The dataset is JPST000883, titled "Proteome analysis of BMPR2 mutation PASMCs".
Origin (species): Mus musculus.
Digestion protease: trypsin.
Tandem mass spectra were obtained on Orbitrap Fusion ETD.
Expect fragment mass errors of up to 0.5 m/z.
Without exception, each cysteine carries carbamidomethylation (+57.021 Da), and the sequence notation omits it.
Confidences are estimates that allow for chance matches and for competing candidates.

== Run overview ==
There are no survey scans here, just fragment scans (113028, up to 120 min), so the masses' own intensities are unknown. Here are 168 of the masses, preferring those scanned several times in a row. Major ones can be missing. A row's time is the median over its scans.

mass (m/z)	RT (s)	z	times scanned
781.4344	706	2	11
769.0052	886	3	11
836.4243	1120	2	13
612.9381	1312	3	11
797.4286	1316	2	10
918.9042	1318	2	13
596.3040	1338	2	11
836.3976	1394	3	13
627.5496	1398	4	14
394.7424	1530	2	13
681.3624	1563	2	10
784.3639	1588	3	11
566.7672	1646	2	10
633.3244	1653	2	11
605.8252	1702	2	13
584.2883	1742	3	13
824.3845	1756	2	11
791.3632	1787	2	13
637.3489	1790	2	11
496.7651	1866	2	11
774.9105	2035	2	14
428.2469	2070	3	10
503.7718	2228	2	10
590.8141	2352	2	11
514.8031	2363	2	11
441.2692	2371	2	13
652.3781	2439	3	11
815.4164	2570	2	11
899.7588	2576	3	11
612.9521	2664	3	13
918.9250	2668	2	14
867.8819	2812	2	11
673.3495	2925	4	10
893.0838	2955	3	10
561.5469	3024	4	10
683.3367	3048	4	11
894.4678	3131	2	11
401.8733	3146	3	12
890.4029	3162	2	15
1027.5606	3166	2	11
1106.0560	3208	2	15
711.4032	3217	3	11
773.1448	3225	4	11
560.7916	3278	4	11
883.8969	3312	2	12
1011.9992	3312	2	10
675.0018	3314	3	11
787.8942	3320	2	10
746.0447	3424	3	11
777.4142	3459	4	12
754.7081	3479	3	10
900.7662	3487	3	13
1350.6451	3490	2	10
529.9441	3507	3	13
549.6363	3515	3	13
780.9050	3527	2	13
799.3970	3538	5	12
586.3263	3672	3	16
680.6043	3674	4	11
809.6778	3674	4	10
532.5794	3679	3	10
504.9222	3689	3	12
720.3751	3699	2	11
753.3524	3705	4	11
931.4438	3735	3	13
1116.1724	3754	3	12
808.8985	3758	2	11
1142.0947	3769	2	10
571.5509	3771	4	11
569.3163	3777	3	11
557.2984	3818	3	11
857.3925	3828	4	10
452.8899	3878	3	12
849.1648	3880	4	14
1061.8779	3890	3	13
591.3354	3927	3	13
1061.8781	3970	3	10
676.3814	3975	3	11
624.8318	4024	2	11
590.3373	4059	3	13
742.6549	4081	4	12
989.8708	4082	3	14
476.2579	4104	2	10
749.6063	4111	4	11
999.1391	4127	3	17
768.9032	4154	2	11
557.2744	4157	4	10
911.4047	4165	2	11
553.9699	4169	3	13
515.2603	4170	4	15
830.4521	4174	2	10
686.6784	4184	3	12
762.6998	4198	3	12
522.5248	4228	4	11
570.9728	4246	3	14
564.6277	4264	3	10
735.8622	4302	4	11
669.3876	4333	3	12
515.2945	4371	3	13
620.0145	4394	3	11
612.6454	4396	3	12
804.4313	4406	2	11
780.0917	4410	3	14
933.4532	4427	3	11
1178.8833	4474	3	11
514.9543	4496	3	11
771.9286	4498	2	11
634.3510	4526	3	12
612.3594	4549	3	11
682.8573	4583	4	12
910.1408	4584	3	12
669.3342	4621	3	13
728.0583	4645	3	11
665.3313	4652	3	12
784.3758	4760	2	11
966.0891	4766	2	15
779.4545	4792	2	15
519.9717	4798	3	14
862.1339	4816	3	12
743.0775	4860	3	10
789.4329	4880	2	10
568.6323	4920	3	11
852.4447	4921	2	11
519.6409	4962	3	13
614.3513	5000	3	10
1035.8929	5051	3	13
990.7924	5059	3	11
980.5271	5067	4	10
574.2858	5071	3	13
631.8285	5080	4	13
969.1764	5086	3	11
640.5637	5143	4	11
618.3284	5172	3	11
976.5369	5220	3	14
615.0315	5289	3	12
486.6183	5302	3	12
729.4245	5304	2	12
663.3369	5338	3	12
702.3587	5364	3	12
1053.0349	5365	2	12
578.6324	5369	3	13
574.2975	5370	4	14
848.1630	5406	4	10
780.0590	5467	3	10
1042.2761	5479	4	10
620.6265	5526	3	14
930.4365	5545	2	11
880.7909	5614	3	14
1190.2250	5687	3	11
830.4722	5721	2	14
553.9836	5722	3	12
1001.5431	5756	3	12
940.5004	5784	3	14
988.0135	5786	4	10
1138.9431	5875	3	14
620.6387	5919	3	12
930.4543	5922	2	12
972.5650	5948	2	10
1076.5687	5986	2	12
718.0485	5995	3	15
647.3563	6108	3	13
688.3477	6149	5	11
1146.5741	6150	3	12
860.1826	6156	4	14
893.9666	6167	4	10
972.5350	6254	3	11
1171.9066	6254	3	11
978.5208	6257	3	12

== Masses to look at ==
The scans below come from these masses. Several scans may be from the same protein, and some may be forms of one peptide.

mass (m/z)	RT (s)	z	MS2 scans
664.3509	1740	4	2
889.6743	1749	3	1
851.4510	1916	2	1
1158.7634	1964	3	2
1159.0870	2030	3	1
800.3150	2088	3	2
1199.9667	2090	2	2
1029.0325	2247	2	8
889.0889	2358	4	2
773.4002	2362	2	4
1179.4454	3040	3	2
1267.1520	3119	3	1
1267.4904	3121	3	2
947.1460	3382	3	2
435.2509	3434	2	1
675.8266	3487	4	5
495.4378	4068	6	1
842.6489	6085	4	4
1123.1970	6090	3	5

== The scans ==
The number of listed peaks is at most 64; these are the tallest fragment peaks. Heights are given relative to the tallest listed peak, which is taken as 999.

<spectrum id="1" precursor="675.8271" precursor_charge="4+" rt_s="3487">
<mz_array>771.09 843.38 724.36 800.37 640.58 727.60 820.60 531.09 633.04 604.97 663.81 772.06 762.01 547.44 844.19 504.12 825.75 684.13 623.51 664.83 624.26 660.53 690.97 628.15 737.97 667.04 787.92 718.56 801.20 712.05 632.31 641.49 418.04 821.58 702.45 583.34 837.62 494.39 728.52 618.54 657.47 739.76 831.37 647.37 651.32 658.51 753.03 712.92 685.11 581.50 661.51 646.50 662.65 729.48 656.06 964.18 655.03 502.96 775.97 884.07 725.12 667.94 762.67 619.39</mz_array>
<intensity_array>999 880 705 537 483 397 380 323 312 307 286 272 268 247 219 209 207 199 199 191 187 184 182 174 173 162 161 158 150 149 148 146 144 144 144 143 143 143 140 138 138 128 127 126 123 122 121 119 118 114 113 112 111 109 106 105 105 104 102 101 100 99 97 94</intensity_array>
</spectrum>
Fragment matches: y11++ 604.97 | y12++ +A 640.58 | y13++ +S 684.13 | y14++ +S 727.60 | y15++ +S 771.09 | y16++ +V 820.60 | y19++ +SSL 964.18 | y21+++ +DQ 724.36 | y23+++ +DI 800.37 | b3 +[Acetyl]-MED 418.04 | b4 +I 531.09 | y24+++ or b7-H2O 843.38
Possible identities:
  [Acetyl]-MEDIDQSSLVSSSADSPPRPPPAFK, high
Protein: Reticulon-4 (Rtn4, Q99P72)

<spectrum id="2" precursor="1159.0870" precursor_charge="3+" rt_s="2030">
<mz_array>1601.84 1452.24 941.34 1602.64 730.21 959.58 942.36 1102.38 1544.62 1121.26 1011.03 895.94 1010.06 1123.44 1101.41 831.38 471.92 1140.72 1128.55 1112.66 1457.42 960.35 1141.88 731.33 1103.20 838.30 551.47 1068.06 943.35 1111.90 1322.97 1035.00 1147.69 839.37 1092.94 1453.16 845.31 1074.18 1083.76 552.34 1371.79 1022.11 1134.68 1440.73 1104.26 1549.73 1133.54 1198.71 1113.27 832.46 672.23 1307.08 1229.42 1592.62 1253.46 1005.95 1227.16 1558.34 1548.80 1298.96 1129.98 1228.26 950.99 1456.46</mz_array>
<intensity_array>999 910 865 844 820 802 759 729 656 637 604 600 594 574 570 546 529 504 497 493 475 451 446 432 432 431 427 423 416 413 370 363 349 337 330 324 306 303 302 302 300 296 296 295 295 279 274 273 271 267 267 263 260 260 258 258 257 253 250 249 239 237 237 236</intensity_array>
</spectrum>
Fragment matches: y7 730.21 | y8 +N[Deamidated] 845.31 | y10 +CP 1102.38 | y12++ +LQ 672.23 | y15++ +CGD 838.30 | y16++ +D 895.94 | y20++ 1083.76 | y21++ +G 1112.66 | y25++ 1371.79 | y26++ +C 1452.24 | y28++ +GQ 1544.62 | y29++ +N 1601.84 | b8 1022.11 | b12 1456.46 | b20++ 1123.44 | y18-H2O++ 950.99 | y29-H2O++ 1592.62 | b23-H2O++ 1307.08 | y24-NH3++ or y24-H2O++ 1298.96 | y7 isotope 731.33 | y10 isotope 1103.20
Possible identities:
  CLNGQCECDDGFTGADCGDLQCPN[Deamidated]GCSGHGR, medium
Protein: Tenascin (Tnc, Q80YX1), if the peptide is right

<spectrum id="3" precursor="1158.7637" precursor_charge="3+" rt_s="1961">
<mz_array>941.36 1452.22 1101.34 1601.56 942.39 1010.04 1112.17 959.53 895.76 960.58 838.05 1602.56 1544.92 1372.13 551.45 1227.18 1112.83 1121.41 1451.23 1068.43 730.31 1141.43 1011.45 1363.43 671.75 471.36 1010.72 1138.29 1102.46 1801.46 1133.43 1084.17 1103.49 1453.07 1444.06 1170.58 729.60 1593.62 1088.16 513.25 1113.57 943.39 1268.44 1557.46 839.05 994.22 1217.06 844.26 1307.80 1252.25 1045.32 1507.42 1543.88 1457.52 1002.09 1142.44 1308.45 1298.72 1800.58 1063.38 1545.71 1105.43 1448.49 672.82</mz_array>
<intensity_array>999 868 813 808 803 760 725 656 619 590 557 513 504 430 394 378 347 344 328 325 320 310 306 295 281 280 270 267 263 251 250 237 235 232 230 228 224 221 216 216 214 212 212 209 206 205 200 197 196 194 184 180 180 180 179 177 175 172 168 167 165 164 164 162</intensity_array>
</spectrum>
Fragment matches: y5 513.25 | y7 +GC 730.31 | y8 +N 844.26 | y9 +P 941.36 | y9++ 471.36 | y10 +C 1101.34 | y10++ 551.45 | y12++ +LQ 671.75 | y13 +D 1457.52 | y13++ 729.60 | y15++ +CG 838.05 | y16++ +D 895.76 | y18++ +GA 959.53 | y19++ +T 1010.04 | y21++ +GF 1112.17 | y23++ +DD 1227.18 | y26++ +CEC 1451.23 | y27+++ +Q 1010.72 | y28++ +G 1543.88 | y29++ +N 1601.56 | y30+++ +L 1105.43 | b10 1252.25 | b13 +GFT 1557.46 | b16 +GAD 1800.58 | y10 isotope 1102.46
Possible identities:
  CLNGQCECDDGFTGADCGDLQCPNGCSGHGR, high
Protein: Tenascin (Tnc, Q80YX1)

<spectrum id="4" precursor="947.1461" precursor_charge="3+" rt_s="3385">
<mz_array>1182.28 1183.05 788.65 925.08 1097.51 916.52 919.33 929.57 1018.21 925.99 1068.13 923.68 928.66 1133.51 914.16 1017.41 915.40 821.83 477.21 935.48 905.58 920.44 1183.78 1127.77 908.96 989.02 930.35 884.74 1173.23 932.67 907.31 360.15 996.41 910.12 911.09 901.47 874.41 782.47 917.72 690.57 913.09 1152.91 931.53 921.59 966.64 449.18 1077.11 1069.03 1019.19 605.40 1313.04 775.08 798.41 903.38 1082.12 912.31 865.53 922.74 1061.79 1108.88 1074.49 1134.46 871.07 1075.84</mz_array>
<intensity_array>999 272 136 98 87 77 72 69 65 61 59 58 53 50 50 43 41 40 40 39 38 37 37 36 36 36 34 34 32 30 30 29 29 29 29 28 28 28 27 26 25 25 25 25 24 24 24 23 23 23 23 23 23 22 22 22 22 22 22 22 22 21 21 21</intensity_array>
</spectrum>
Fragment matches: y17++ 925.08 | y21++ 1068.13 | y22++ +M 1133.51 | y23++ +P 1182.28 | y23+++ 788.65 | b4 477.21 | b3-H2O 360.15
Possible identities:
  ITYVPMTGGAPSMVTVDGTDTETRLVK, fairly high
Protein: Tenascin (Tnc, Q80YX1)

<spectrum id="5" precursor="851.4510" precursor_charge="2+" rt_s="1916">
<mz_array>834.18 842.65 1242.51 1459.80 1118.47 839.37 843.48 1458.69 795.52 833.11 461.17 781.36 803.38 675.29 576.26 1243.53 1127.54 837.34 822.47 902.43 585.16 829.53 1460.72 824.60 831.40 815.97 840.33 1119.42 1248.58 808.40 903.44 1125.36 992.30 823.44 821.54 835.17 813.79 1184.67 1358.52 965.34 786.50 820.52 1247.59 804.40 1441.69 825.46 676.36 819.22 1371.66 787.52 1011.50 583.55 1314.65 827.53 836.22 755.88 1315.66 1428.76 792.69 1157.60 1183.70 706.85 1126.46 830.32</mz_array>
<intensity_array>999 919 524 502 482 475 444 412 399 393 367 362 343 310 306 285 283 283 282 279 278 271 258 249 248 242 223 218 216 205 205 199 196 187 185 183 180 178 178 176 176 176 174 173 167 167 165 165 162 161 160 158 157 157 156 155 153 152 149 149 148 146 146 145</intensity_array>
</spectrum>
Fragment matches: y15 1458.69 | b8 839.37 | b10 +AT 1011.50 | b12 +TA 1183.70 | b13 +M 1314.65 | b14 +G 1371.66 | b8-H2O 821.54 | b8-NH3 822.47 | b15-NH3 or y15-NH3 1441.69 | p-H2O++ 842.65 | b8-NH3 isotope 823.44 | b8 isotope 840.33 | b13 isotope 1315.66
Possible identities:
  RSQPVSAIATTAMGSPK, fairly high
Protein: Tenascin (Tnc, Q80YX1)

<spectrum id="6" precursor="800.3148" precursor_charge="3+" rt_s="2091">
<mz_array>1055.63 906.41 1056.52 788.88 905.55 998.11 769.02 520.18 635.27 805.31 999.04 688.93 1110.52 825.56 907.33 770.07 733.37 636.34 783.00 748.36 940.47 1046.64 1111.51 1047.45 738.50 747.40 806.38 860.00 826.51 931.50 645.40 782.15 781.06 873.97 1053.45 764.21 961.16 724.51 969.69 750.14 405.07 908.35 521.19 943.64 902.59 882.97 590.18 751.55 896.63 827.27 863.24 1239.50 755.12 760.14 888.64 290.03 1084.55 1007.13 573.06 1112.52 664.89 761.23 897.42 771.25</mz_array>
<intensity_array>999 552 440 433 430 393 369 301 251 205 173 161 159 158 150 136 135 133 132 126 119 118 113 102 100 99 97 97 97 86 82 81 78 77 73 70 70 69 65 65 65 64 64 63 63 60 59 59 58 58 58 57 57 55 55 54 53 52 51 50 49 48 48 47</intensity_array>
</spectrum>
Fragment matches: y4 520.18 | y5 +D 635.27 | y6 +L 748.36 | y7 +G 805.31 | y8 +T 906.41 | y9 +F 1053.45 | y10 +G 1110.52 | y11 +E 1239.50 | y12++ +H 688.93 | y13++ +C 769.02 | y14++ +I 825.56 | y15++ +C 905.55 | y16++ +Q 969.69 | y17++ +G 998.11 | y18++ +D 1055.63 | b2 +CE 290.03 | b3 +D 405.07 | b5 +GQ 590.18 | b6 +C 750.14 | b7 +I 863.24 | b10++ +CHE 645.40 | b12++ +GF 747.40 | b15++ +TGL 882.97 | b16++ +D 940.47 | y18-H2O++ 1046.64 | b12-H2O++ 738.50 | b13-H2O++ 788.88 | b15-H2O++ 873.97 | b16-H2O++ 931.50 | y4 isotope 521.19 | y5 isotope 636.34 | y7 isotope 806.38 | y8 isotope 907.33 | y10 isotope 1111.51
Possible identities:
  CEDGQCICHEGFTGLDCGQR, high
Protein: Tenascin (Tnc, Q80YX1)

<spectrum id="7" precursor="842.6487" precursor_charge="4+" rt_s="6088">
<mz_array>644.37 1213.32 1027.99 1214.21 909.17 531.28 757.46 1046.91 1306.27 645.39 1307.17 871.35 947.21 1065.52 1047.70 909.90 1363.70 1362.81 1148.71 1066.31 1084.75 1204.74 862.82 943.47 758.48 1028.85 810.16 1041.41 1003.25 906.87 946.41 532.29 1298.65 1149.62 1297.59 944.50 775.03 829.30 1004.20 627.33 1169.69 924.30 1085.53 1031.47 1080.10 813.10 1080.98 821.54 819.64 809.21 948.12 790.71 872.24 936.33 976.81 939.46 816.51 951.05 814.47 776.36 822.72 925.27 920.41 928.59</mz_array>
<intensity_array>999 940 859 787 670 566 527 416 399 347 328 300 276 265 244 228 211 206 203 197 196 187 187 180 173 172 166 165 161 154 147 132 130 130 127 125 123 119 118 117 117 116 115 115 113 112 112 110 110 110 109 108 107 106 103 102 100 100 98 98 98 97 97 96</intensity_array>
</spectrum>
Fragment matches: y4 531.28 | y5 +L 644.37 | y6 +L 757.46 | y7 +W 943.47 | y15++ 939.46 | y26+++ 1046.91 | b9 1031.47 | b14++ 810.16 | b16++ +AE 909.90 | b20++ 1148.71 | b21++ +E 1213.32 | b22++ +W 1306.27 | b23++ +L 1362.81 | y4 isotope 532.29 | y5 isotope 645.39 | y6 isotope 758.48 | y7 isotope 944.50
Possible identities:
  MVSDINNAWGCLEQAEKGYEEWLLNEIR, fairly high
Protein: Alpha-actinin-1 (Actn1, Q7TPR4)

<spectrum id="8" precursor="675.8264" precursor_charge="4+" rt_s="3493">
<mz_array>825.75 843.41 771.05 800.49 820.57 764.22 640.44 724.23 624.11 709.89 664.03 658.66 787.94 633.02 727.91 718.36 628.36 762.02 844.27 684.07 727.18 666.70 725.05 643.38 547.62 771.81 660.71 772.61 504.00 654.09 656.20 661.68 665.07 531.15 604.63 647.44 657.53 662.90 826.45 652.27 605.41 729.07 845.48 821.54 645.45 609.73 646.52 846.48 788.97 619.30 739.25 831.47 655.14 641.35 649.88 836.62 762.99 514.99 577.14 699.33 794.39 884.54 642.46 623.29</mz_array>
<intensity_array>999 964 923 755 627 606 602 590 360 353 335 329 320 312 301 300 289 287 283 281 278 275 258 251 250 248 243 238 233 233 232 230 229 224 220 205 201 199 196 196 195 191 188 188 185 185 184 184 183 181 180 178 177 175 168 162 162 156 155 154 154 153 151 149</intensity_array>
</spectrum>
Same precursor as scan 1 and at about the same time. Shared peaks include scan 1's b4, y12++, y13++, y15++, y16++ and y21+++.
Fragment matches: y12++ 640.44 | y13++ +S 684.07 | y15++ +SS 771.05 | y16++ +V 820.57 | y21+++ 724.23 | b4 531.15 | y24+++ or b7-H2O 843.41
Possible identities:
  [Acetyl]-MEDIDQSSLVSSSADSPPRPPPAFK, high
Protein: Reticulon-4 (Rtn4, Q99P72)

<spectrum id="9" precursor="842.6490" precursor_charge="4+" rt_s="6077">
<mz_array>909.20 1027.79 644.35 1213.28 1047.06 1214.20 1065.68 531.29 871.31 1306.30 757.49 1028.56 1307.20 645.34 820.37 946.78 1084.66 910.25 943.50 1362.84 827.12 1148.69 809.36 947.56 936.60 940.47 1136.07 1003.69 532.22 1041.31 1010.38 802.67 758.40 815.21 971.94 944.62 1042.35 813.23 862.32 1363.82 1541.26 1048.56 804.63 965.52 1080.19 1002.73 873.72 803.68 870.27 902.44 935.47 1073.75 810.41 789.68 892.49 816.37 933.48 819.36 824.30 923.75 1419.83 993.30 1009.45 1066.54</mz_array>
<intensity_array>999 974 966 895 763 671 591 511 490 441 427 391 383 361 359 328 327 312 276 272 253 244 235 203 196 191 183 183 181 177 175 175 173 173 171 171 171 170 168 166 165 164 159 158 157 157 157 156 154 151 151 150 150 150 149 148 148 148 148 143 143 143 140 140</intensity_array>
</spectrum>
Same precursor as scan 7 and at about the same time. Recurring here: that scan's b20++, b21++, b22++, b23++, y4, y5, y6 and y7.
Fragment matches: y4 531.29 | y5 +L 644.35 | y6 +L 757.49 | y7 +W 943.50 | b18++ 1002.73 | b20++ +YE 1148.69 | b21++ +E 1213.28 | b22++ +W 1306.30 | b23++ +L 1362.84 | y4 isotope 532.22 | y5 isotope 645.34 | y6 isotope 758.40 | y7 isotope 944.62
Possible identities:
  MVSDINNAWGCLEQAEKGYEEWLLNEIR, fairly high
Protein: Alpha-actinin-1 (Actn1, Q7TPR4)

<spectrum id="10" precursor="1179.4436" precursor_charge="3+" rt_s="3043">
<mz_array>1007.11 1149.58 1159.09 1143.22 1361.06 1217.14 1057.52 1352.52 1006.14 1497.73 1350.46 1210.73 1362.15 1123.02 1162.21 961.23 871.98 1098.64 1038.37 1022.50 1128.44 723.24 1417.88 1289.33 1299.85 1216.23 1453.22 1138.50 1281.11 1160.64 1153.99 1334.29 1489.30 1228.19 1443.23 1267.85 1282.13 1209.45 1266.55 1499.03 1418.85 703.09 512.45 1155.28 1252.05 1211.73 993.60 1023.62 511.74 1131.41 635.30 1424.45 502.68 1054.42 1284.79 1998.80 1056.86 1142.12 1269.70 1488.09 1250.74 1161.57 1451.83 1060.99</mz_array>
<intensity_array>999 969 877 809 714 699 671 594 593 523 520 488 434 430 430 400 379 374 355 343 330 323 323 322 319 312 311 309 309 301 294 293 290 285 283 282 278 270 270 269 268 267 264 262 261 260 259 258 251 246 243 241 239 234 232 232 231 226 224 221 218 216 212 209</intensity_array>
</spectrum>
Fragment matches: y6 723.24 | y9 +PSD 1022.50 | y9++ 511.74 | y11 +SC 1269.70 | y11++ 635.30 | y15++ 871.98 | y18++ +GPD 1006.14 | y19++ +T 1056.86 | y21++ +GF 1159.09 | y22++ +D 1216.23 | y23++ +E 1281.11 | y24++ +C 1361.06 | y25++ +I 1417.88 | y26++ +C 1497.73 | b6 703.09 | b12 1424.45 | b24++ 1350.46 | y9 isotope 1023.62
Possible identities:
  CVDGQ[Ammonia-loss]CICEDGFTGPDCAELSCPSDCHGHGR, very low
Protein: Tenascin (Tnc, Q80YX1), if the peptide is right

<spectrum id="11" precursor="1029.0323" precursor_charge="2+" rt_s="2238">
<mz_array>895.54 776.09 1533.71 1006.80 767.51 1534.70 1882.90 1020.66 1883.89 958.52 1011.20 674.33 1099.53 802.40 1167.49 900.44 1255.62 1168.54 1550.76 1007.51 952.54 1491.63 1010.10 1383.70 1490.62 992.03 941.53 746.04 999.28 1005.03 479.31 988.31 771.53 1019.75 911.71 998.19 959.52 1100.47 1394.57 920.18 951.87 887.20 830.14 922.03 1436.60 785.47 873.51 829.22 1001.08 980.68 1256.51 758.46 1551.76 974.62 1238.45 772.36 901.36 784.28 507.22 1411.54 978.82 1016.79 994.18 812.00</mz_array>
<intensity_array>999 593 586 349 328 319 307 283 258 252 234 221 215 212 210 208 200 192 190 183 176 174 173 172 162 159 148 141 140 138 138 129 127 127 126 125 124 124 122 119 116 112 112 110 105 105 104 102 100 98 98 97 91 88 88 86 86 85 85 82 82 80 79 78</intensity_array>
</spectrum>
Fragment matches: y5 674.33 | y7 +RQ 958.52 | y13 1550.76 | y13++ 776.09 | y16++ +PAA 895.54 | b6 507.22 | b10 873.51 | b12 +PE 1099.53 | b14 +RQ 1383.70 | b18 1882.90 | y7-NH3 941.53 | y9-NH3 1167.49 | y13-NH3 1533.71 | b11-H2O 952.54 | a6 479.31 | y6 or b9 802.40 | y10 or b13 1255.62 | y7 isotope 959.52 | b12 isotope 1100.47 | y9-NH3 isotope 1168.54 | y13-NH3 isotope 1534.70 | y13 isotope 1551.76 | b18 isotope 1883.89
Possible identities:
  GPLPAAPPTAPERQPSWER, high
Protein: Reticulon-4 (Rtn4, Q99P72)

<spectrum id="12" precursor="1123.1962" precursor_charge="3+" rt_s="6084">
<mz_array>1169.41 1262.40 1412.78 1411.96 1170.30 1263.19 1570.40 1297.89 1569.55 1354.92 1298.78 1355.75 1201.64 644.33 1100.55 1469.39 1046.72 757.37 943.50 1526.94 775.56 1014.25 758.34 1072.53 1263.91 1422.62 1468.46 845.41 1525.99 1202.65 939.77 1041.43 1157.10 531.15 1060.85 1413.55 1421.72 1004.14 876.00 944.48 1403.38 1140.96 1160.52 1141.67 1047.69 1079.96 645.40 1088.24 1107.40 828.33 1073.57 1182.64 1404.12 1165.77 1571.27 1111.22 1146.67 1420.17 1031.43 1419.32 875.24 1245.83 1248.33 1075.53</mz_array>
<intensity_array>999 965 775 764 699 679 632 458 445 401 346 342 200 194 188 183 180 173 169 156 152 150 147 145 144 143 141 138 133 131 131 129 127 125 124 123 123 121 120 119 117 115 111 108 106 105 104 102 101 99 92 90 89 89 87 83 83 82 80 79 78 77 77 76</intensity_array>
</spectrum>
Same neutral mass as scan 9, in a different charge state and at about the same time. Recurring here: that scan's y4, y5, y6 and y7.
Fragment matches: y4 531.15 | y5 +L 644.33 | y6 +L 757.37 | y7 +W 943.50 | y8 +E 1072.53 | y9 +E 1201.64 | y11 +GY 1421.72 | y12++ +K 775.56 | y14++ +AE 875.24 | y15++ +Q 939.77 | y16++ +E 1004.14 | y17++ +L 1060.85 | y19++ +GC 1169.41 | y20++ +W 1262.40 | y21++ +A 1297.89 | y22++ +N 1354.92 | y23++ +N 1411.96 | y24++ +I 1468.46 | y25++ +D 1525.99 | y26++ +S 1569.55 | y26+++ 1046.72 | b9 1031.43 | b11 +GC 1248.33 | b24++ 1419.32 | b8-NH3 828.33 | b8 or b15++ 845.41 | y5 isotope 645.40 | y7 isotope 944.48 | y8 isotope 1073.57 | y9 isotope 1202.65
Possible identities:
  MVSDINNAWGCLEQAEKGYEEWLLNEIR, high
Protein: Alpha-actinin-1 (Actn1, Q7TPR4)

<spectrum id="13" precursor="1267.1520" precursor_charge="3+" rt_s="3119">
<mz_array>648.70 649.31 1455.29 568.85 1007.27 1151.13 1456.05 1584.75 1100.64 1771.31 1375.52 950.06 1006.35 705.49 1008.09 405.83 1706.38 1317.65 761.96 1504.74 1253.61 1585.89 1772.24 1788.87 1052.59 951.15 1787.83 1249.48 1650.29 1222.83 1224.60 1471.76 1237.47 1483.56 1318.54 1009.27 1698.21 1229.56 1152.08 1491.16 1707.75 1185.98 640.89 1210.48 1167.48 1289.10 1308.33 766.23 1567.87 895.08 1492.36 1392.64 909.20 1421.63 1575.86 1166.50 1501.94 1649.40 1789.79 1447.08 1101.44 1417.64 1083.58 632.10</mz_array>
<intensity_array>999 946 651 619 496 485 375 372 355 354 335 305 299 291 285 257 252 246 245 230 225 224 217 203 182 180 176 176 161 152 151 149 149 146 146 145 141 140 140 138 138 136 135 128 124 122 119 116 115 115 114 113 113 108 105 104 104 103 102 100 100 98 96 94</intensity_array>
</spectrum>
Fragment matches: y6++ 405.83 | y9++ +PND 568.85 | y11++ +IC 705.49 | y15++ 950.06 | y16++ +D 1007.27 | y18++ +GE 1100.64 | y19++ +T 1151.13 | y20++ +F 1224.60 | y22++ +EG 1317.65 | y23++ +D 1375.52 | y24++ +C 1455.29 | y26++ +CV 1584.75 | y28++ +NE 1706.38 | b5 632.10 | b9 1166.50 | y11-NH3 1392.64 | y10++ or b10++ 648.70 | y12++ or y19-H2O+++ 761.96 | y25++ or y12-H2O 1504.74 | b26++ or y26-H2O++ 1575.86 | y27++ or b27++ 1649.40
Possible identities:
  CVENECVCDEGFTGEDCSELICPNDCFDRGR, high
Protein: Tenascin (Tnc, Q80YX1)

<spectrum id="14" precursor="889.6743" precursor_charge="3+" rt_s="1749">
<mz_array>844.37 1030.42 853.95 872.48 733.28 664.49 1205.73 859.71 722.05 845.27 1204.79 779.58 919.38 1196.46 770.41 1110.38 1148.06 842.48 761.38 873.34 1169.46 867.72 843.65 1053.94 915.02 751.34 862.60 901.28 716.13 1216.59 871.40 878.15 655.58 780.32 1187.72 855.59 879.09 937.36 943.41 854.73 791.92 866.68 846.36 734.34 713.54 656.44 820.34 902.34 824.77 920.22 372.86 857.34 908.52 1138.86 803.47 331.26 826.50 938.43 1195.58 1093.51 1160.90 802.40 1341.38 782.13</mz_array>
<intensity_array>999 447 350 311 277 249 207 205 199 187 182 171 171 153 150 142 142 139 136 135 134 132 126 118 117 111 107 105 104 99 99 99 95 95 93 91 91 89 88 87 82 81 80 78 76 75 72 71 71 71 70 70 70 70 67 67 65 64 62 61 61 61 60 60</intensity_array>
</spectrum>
Fragment matches: y2 +RR 331.26 | y10++ 664.49 | y12++ +DD 779.58 | y19++ 1204.79 | b9 1110.38 | y12-H2O++ 770.41 | y19-H2O++ 1195.58 | b9-NH3 1093.51 | y11++ or b6 722.05
Possible identities:
  CVNGMCICDDDYTGEDCRDRR, fairly high
Protein: Tenascin (Tnc, Q80YX1)

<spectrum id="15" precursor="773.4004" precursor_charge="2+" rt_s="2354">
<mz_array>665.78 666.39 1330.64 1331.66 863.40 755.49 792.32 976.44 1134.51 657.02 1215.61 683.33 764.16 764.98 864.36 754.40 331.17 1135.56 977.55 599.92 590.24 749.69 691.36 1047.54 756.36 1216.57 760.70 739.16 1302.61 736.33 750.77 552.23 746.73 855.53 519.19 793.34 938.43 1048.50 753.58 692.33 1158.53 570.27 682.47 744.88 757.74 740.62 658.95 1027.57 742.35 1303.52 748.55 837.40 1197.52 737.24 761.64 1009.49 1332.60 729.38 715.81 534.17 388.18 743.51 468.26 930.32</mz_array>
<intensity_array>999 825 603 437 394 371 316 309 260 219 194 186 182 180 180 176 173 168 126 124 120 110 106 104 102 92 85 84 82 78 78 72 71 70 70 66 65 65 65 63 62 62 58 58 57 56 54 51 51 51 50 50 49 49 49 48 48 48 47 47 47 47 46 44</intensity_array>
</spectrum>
Compared with scan 5, this peptide measures about 156.10 Da lighter. Moved by the same mass: scan 5's b8 to 683.33 (b7 here), b10 to 855.53 (b9 here), b12 to 1027.57 (b11 here), b13 to 1158.53 (b12 here), b14 to 1215.61 (b13 here).
Fragment matches: y3 +SPK 331.17 | y4 +G 388.18 | y5 +M 519.19 | y6 +A 590.24 | y7 +T 691.36 | y8 +T 792.32 | y9 +A 863.40 | y10 +I 976.44 | y11 +A 1047.54 | y12 +S 1134.51 | y14 +PV 1330.64 | y14++ 665.78 | b6 570.27 | b7 +I 683.33 | b8 +A 754.40 | b9 +T 855.53 | b11 +TA 1027.57 | b12 +M 1158.53 | b13 +G 1215.61 | b14 +S 1302.61 | y14-H2O++ 657.02 | b6-H2O 552.23 | b8-H2O 736.33 | b9-H2O 837.40 | b10-H2O 938.43 | b11-H2O 1009.49 | b13-H2O 1197.52 | p-H2O++ 764.16 | y8 isotope 793.34 | y9 isotope 864.36 | y10 isotope 977.55 | y11 isotope 1048.50 | y12 isotope 1135.56 | b14 isotope 1303.52 | y14 isotope 1331.66
Possible identities:
  SQPVSAIATTAMGSPK, high
Protein: Tenascin (Tnc, Q80YX1)

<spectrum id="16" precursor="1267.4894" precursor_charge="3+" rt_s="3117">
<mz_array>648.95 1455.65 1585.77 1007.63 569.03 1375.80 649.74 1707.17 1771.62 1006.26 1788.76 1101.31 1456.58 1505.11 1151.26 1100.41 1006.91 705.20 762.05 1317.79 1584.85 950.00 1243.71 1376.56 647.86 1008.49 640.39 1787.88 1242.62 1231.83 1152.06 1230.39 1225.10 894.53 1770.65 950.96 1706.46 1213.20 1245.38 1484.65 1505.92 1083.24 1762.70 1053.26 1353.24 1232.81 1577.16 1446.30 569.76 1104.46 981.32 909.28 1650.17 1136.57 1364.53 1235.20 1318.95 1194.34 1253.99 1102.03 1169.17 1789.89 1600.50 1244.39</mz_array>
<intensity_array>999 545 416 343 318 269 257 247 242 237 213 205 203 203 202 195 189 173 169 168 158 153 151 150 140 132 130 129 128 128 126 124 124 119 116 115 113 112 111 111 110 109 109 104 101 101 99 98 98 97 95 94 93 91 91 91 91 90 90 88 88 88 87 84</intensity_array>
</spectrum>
Fragment matches: y9 1136.57 | y9++ 569.03 | y10++ +C 648.95 | y15++ 950.00 | y16++ +D 1007.63 | y18++ +GE 1100.41 | y19++ +T 1151.26 | y22++ +EGF 1317.79 | y26++ 1584.85 | y29++ +ENE 1770.65 | b13 1600.50 | y28++ or b28++ 1706.46
Possible identities:
  CVENECVCDEGFTGEDCSELICPNDCFDRGR as its M+1 isotope, very low
  CVENECVCDEGFTGEDCSELICPN[Deamidated]DCFDRGR, very low
Either deamidation, or the instrument picked a heavier isotope.
Protein: Tenascin (Tnc, Q80YX1), if the peptide is right

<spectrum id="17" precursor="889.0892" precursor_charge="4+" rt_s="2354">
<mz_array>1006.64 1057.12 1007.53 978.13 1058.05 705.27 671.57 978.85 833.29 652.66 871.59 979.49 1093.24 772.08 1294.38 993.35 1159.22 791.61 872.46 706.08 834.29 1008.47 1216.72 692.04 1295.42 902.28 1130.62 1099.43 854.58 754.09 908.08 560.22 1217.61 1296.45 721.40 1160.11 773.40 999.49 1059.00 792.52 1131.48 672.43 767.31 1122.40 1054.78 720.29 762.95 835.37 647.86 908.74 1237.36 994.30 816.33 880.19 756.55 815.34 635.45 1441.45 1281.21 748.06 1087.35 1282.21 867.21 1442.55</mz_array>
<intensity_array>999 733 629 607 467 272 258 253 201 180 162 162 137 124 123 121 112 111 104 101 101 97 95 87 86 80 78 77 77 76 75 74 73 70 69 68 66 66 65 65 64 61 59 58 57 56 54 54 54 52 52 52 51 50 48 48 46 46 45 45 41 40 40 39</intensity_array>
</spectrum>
Fragment matches: y12++ 692.04 | y15++ +CAE 871.59 | y17++ +PD 978.13 | y17+++ 652.66 | y18++ +G 1006.64 | y18+++ 671.57 | y19++ +T 1057.12 | y20++ +F 1130.62 | y21++ +G 1159.22 | y22++ +D 1216.72 | y23++ +E 1281.21 | b5 560.22 | b6 +C 720.29 | b7 +I 833.29 | b8 +C 993.35 | b9 +E 1122.40 | b10 +D 1237.36 | b11 +G 1294.38 | b12 +F 1441.45 | b7-H2O 815.34 | b7-NH3 816.33 | y6-H2O or y19+++ 705.27 | b7 isotope 834.29 | b8 isotope 994.30 | b11 isotope 1295.42 | b12 isotope 1442.55
Possible identities:
  CVDGQCICEDGFTGPDCAELSCPSDCHGHGR, high
Protein: Tenascin (Tnc, Q80YX1)

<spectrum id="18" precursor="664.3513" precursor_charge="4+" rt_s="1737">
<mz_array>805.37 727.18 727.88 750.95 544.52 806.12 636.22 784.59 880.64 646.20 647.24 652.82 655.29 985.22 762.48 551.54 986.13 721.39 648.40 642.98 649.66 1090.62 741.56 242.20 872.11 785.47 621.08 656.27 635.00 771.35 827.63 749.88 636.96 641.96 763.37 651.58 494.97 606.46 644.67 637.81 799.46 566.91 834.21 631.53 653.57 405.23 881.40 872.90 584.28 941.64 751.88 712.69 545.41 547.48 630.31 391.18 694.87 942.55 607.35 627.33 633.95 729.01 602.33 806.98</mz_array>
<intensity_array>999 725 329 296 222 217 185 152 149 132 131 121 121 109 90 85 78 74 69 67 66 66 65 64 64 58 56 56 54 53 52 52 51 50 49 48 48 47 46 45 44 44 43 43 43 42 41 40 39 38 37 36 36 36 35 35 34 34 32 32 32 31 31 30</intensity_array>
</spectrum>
Fragment matches: y10++ 544.52 | y18++ 941.64 | y19++ +S 985.22 | y22+++ +API 750.95 | y23+++ +Y 805.37 | b2 +IK 242.20 | b3 +Y 405.23 | b15++ 784.59 | b14++ or y21+++ 727.18
Possible identities:
  IKYAPISGGDHAEIDVPKSQQATTK, fairly high
Protein: Tenascin (Tnc, Q80YX1)

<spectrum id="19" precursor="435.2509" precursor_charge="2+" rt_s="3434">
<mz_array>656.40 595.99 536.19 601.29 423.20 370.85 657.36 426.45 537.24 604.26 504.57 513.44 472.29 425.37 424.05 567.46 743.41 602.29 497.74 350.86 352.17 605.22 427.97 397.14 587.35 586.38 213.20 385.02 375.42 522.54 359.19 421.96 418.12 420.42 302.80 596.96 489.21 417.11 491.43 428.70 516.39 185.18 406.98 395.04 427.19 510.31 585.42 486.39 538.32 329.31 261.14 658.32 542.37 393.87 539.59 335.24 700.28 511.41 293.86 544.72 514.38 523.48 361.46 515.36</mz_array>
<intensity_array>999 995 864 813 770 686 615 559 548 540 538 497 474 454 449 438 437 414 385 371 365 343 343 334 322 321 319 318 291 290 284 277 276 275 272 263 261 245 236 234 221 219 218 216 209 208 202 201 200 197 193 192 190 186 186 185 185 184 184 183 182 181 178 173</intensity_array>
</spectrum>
Fragment matches: y3 +PVR 370.85 | y6++ +RAA 335.24 | b4 427.97 | b6 +AP 595.99 | p-H2O++ 426.45 | b6 isotope 596.96
Possible identities:
  [Acetyl]-ASRAAPVR, low
Protein: Lysosomal-associated transmembrane protein 5 (Laptm5, Q61168), if the peptide is right

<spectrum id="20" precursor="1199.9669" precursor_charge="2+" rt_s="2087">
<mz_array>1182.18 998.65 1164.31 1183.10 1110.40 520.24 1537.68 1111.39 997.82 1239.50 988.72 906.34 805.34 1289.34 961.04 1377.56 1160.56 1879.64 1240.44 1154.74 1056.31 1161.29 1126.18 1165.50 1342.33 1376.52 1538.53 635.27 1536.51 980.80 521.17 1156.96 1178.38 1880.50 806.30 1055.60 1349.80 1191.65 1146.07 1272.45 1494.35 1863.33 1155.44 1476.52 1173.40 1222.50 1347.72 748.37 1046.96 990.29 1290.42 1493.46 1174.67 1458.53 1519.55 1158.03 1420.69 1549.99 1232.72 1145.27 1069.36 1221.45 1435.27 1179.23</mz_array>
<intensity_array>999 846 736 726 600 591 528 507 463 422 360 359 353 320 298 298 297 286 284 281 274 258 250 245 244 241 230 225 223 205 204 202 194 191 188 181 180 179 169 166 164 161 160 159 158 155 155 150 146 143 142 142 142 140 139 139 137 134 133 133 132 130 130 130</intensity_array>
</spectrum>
Same neutral mass as scan 6, at another charge and at about the same time. Shared peaks include that scan's y5, y6, y7, y8, y10, y11, y17++ and y18++.
Fragment matches: y4 520.24 | y5 +D 635.27 | y6 +L 748.37 | y7 +G 805.34 | y8 +T 906.34 | y10 +GF 1110.40 | y11 +E 1239.50 | y12 +H 1376.52 | y13 +C 1536.51 | y17++ 997.82 | y18++ +D 1055.60 | b10 1289.34 | b12 +GF 1493.46 | b16 1879.64 | y11-H2O 1221.45 | y11-NH3 1222.50 | y13-NH3 1519.55 | b10-NH3 1272.45 | b12-NH3 1476.52 | y4 isotope 521.17 | y7 isotope 806.30 | y10 isotope 1111.39 | y11 isotope 1240.44 | b10 isotope 1290.42 | b12 isotope 1494.35 | b16 isotope 1880.50
Possible identities:
  CEDGQCICHEGFTGLDCGQR, high
Protein: Tenascin (Tnc, Q80YX1)

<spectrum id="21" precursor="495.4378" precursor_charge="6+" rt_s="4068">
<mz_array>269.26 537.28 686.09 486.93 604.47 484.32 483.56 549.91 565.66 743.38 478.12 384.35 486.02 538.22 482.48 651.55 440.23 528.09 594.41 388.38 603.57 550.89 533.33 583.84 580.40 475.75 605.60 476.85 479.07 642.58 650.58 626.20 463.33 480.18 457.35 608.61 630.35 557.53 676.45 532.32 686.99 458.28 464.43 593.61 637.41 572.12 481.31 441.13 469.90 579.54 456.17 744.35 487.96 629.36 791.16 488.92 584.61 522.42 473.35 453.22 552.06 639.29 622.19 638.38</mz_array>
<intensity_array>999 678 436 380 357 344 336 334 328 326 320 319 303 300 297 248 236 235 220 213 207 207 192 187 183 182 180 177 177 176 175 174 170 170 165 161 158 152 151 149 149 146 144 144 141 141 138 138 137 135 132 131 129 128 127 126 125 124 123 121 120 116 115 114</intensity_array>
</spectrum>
Fragment matches: y4 440.23 | y5 +P 537.28 | b9++ 384.35 | b11++ +PV 482.48 | b13++ +PP 579.54 | b15++ +AA 650.58 | b16++ +A 686.09 | a3 or y5++ 269.26
Possible identities:
  KPAAGLSAAPVPPAAAPLLDFSSDSVPPAPR, fairly high
Protein: Reticulon-4 (Rtn4, Q99P72)

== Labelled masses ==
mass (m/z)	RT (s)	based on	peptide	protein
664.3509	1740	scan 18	IKYAPISGGDHAEIDVPKSQQATTK	Tnc
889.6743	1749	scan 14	CVNGMCICDDDYTGEDCRDRR	Tnc
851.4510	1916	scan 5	RSQPVSAIATTAMGSPK	Tnc
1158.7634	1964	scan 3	CLNGQCECDDGFTGADCGDLQCPNGCSGHGR	Tnc
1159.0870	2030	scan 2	CLNGQCECDDGFTGADCGDLQCPN[Deamidated]GCSGHGR (uncertain)	Tnc, if the peptide is right
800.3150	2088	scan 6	CEDGQCICHEGFTGLDCGQR	Tnc
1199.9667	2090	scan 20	CEDGQCICHEGFTGLDCGQR	Tnc
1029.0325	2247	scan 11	GPLPAAPPTAPERQPSWER	Rtn4
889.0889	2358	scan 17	CVDGQCICEDGFTGPDCAELSCPSDCHGHGR	Tnc
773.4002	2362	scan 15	SQPVSAIATTAMGSPK	Tnc
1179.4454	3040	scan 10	CVDGQ[Ammonia-loss]CICEDGFTGPDCAELSCPSDCHGHGR (only a guess)	Tnc, if the peptide is right
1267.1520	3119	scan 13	CVENECVCDEGFTGEDCSELICPNDCFDRGR	Tnc
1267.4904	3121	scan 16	CVENECVCDEGFTGEDCSELICPNDCFDRGR as its M+1 isotope (only a guess)	Tnc, if the peptide is right
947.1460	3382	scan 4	ITYVPMTGGAPSMVTVDGTDTETRLVK	Tnc
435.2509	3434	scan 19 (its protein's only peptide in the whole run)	[Acetyl]-ASRAAPVR (only a guess)	Laptm5, if the peptide is right (rests on one peptide)
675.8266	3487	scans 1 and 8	[Acetyl]-MEDIDQSSLVSSSADSPPRPPPAFK	Rtn4
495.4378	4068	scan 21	KPAAGLSAAPVPPAAAPLLDFSSDSVPPAPR	Rtn4
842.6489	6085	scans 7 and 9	MVSDINNAWGCLEQAEKGYEEWLLNEIR	Actn1
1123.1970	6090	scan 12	MVSDINNAWGCLEQAEKGYEEWLLNEIR	Actn1

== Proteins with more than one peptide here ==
- Scans 1, 8, 11 and 21: 3 peptides of Reticulon-4 (Rtn4, Q99P72). These scans cover residues 1-25 and 59-108 of its 1162 residues.
- Scans 3, 4, 5, 6, 13, 14, 15, 17, 18 and 20: 9 peptides of Tenascin (Tnc, Q80YX1). These scans cover residues 294-324, 387-417, 480-500, 511-541, 573-592, 925-949, 1607-1623 and 1651-1677 of its 2110 residues. Scans 2, 10 and 16 may belong here too.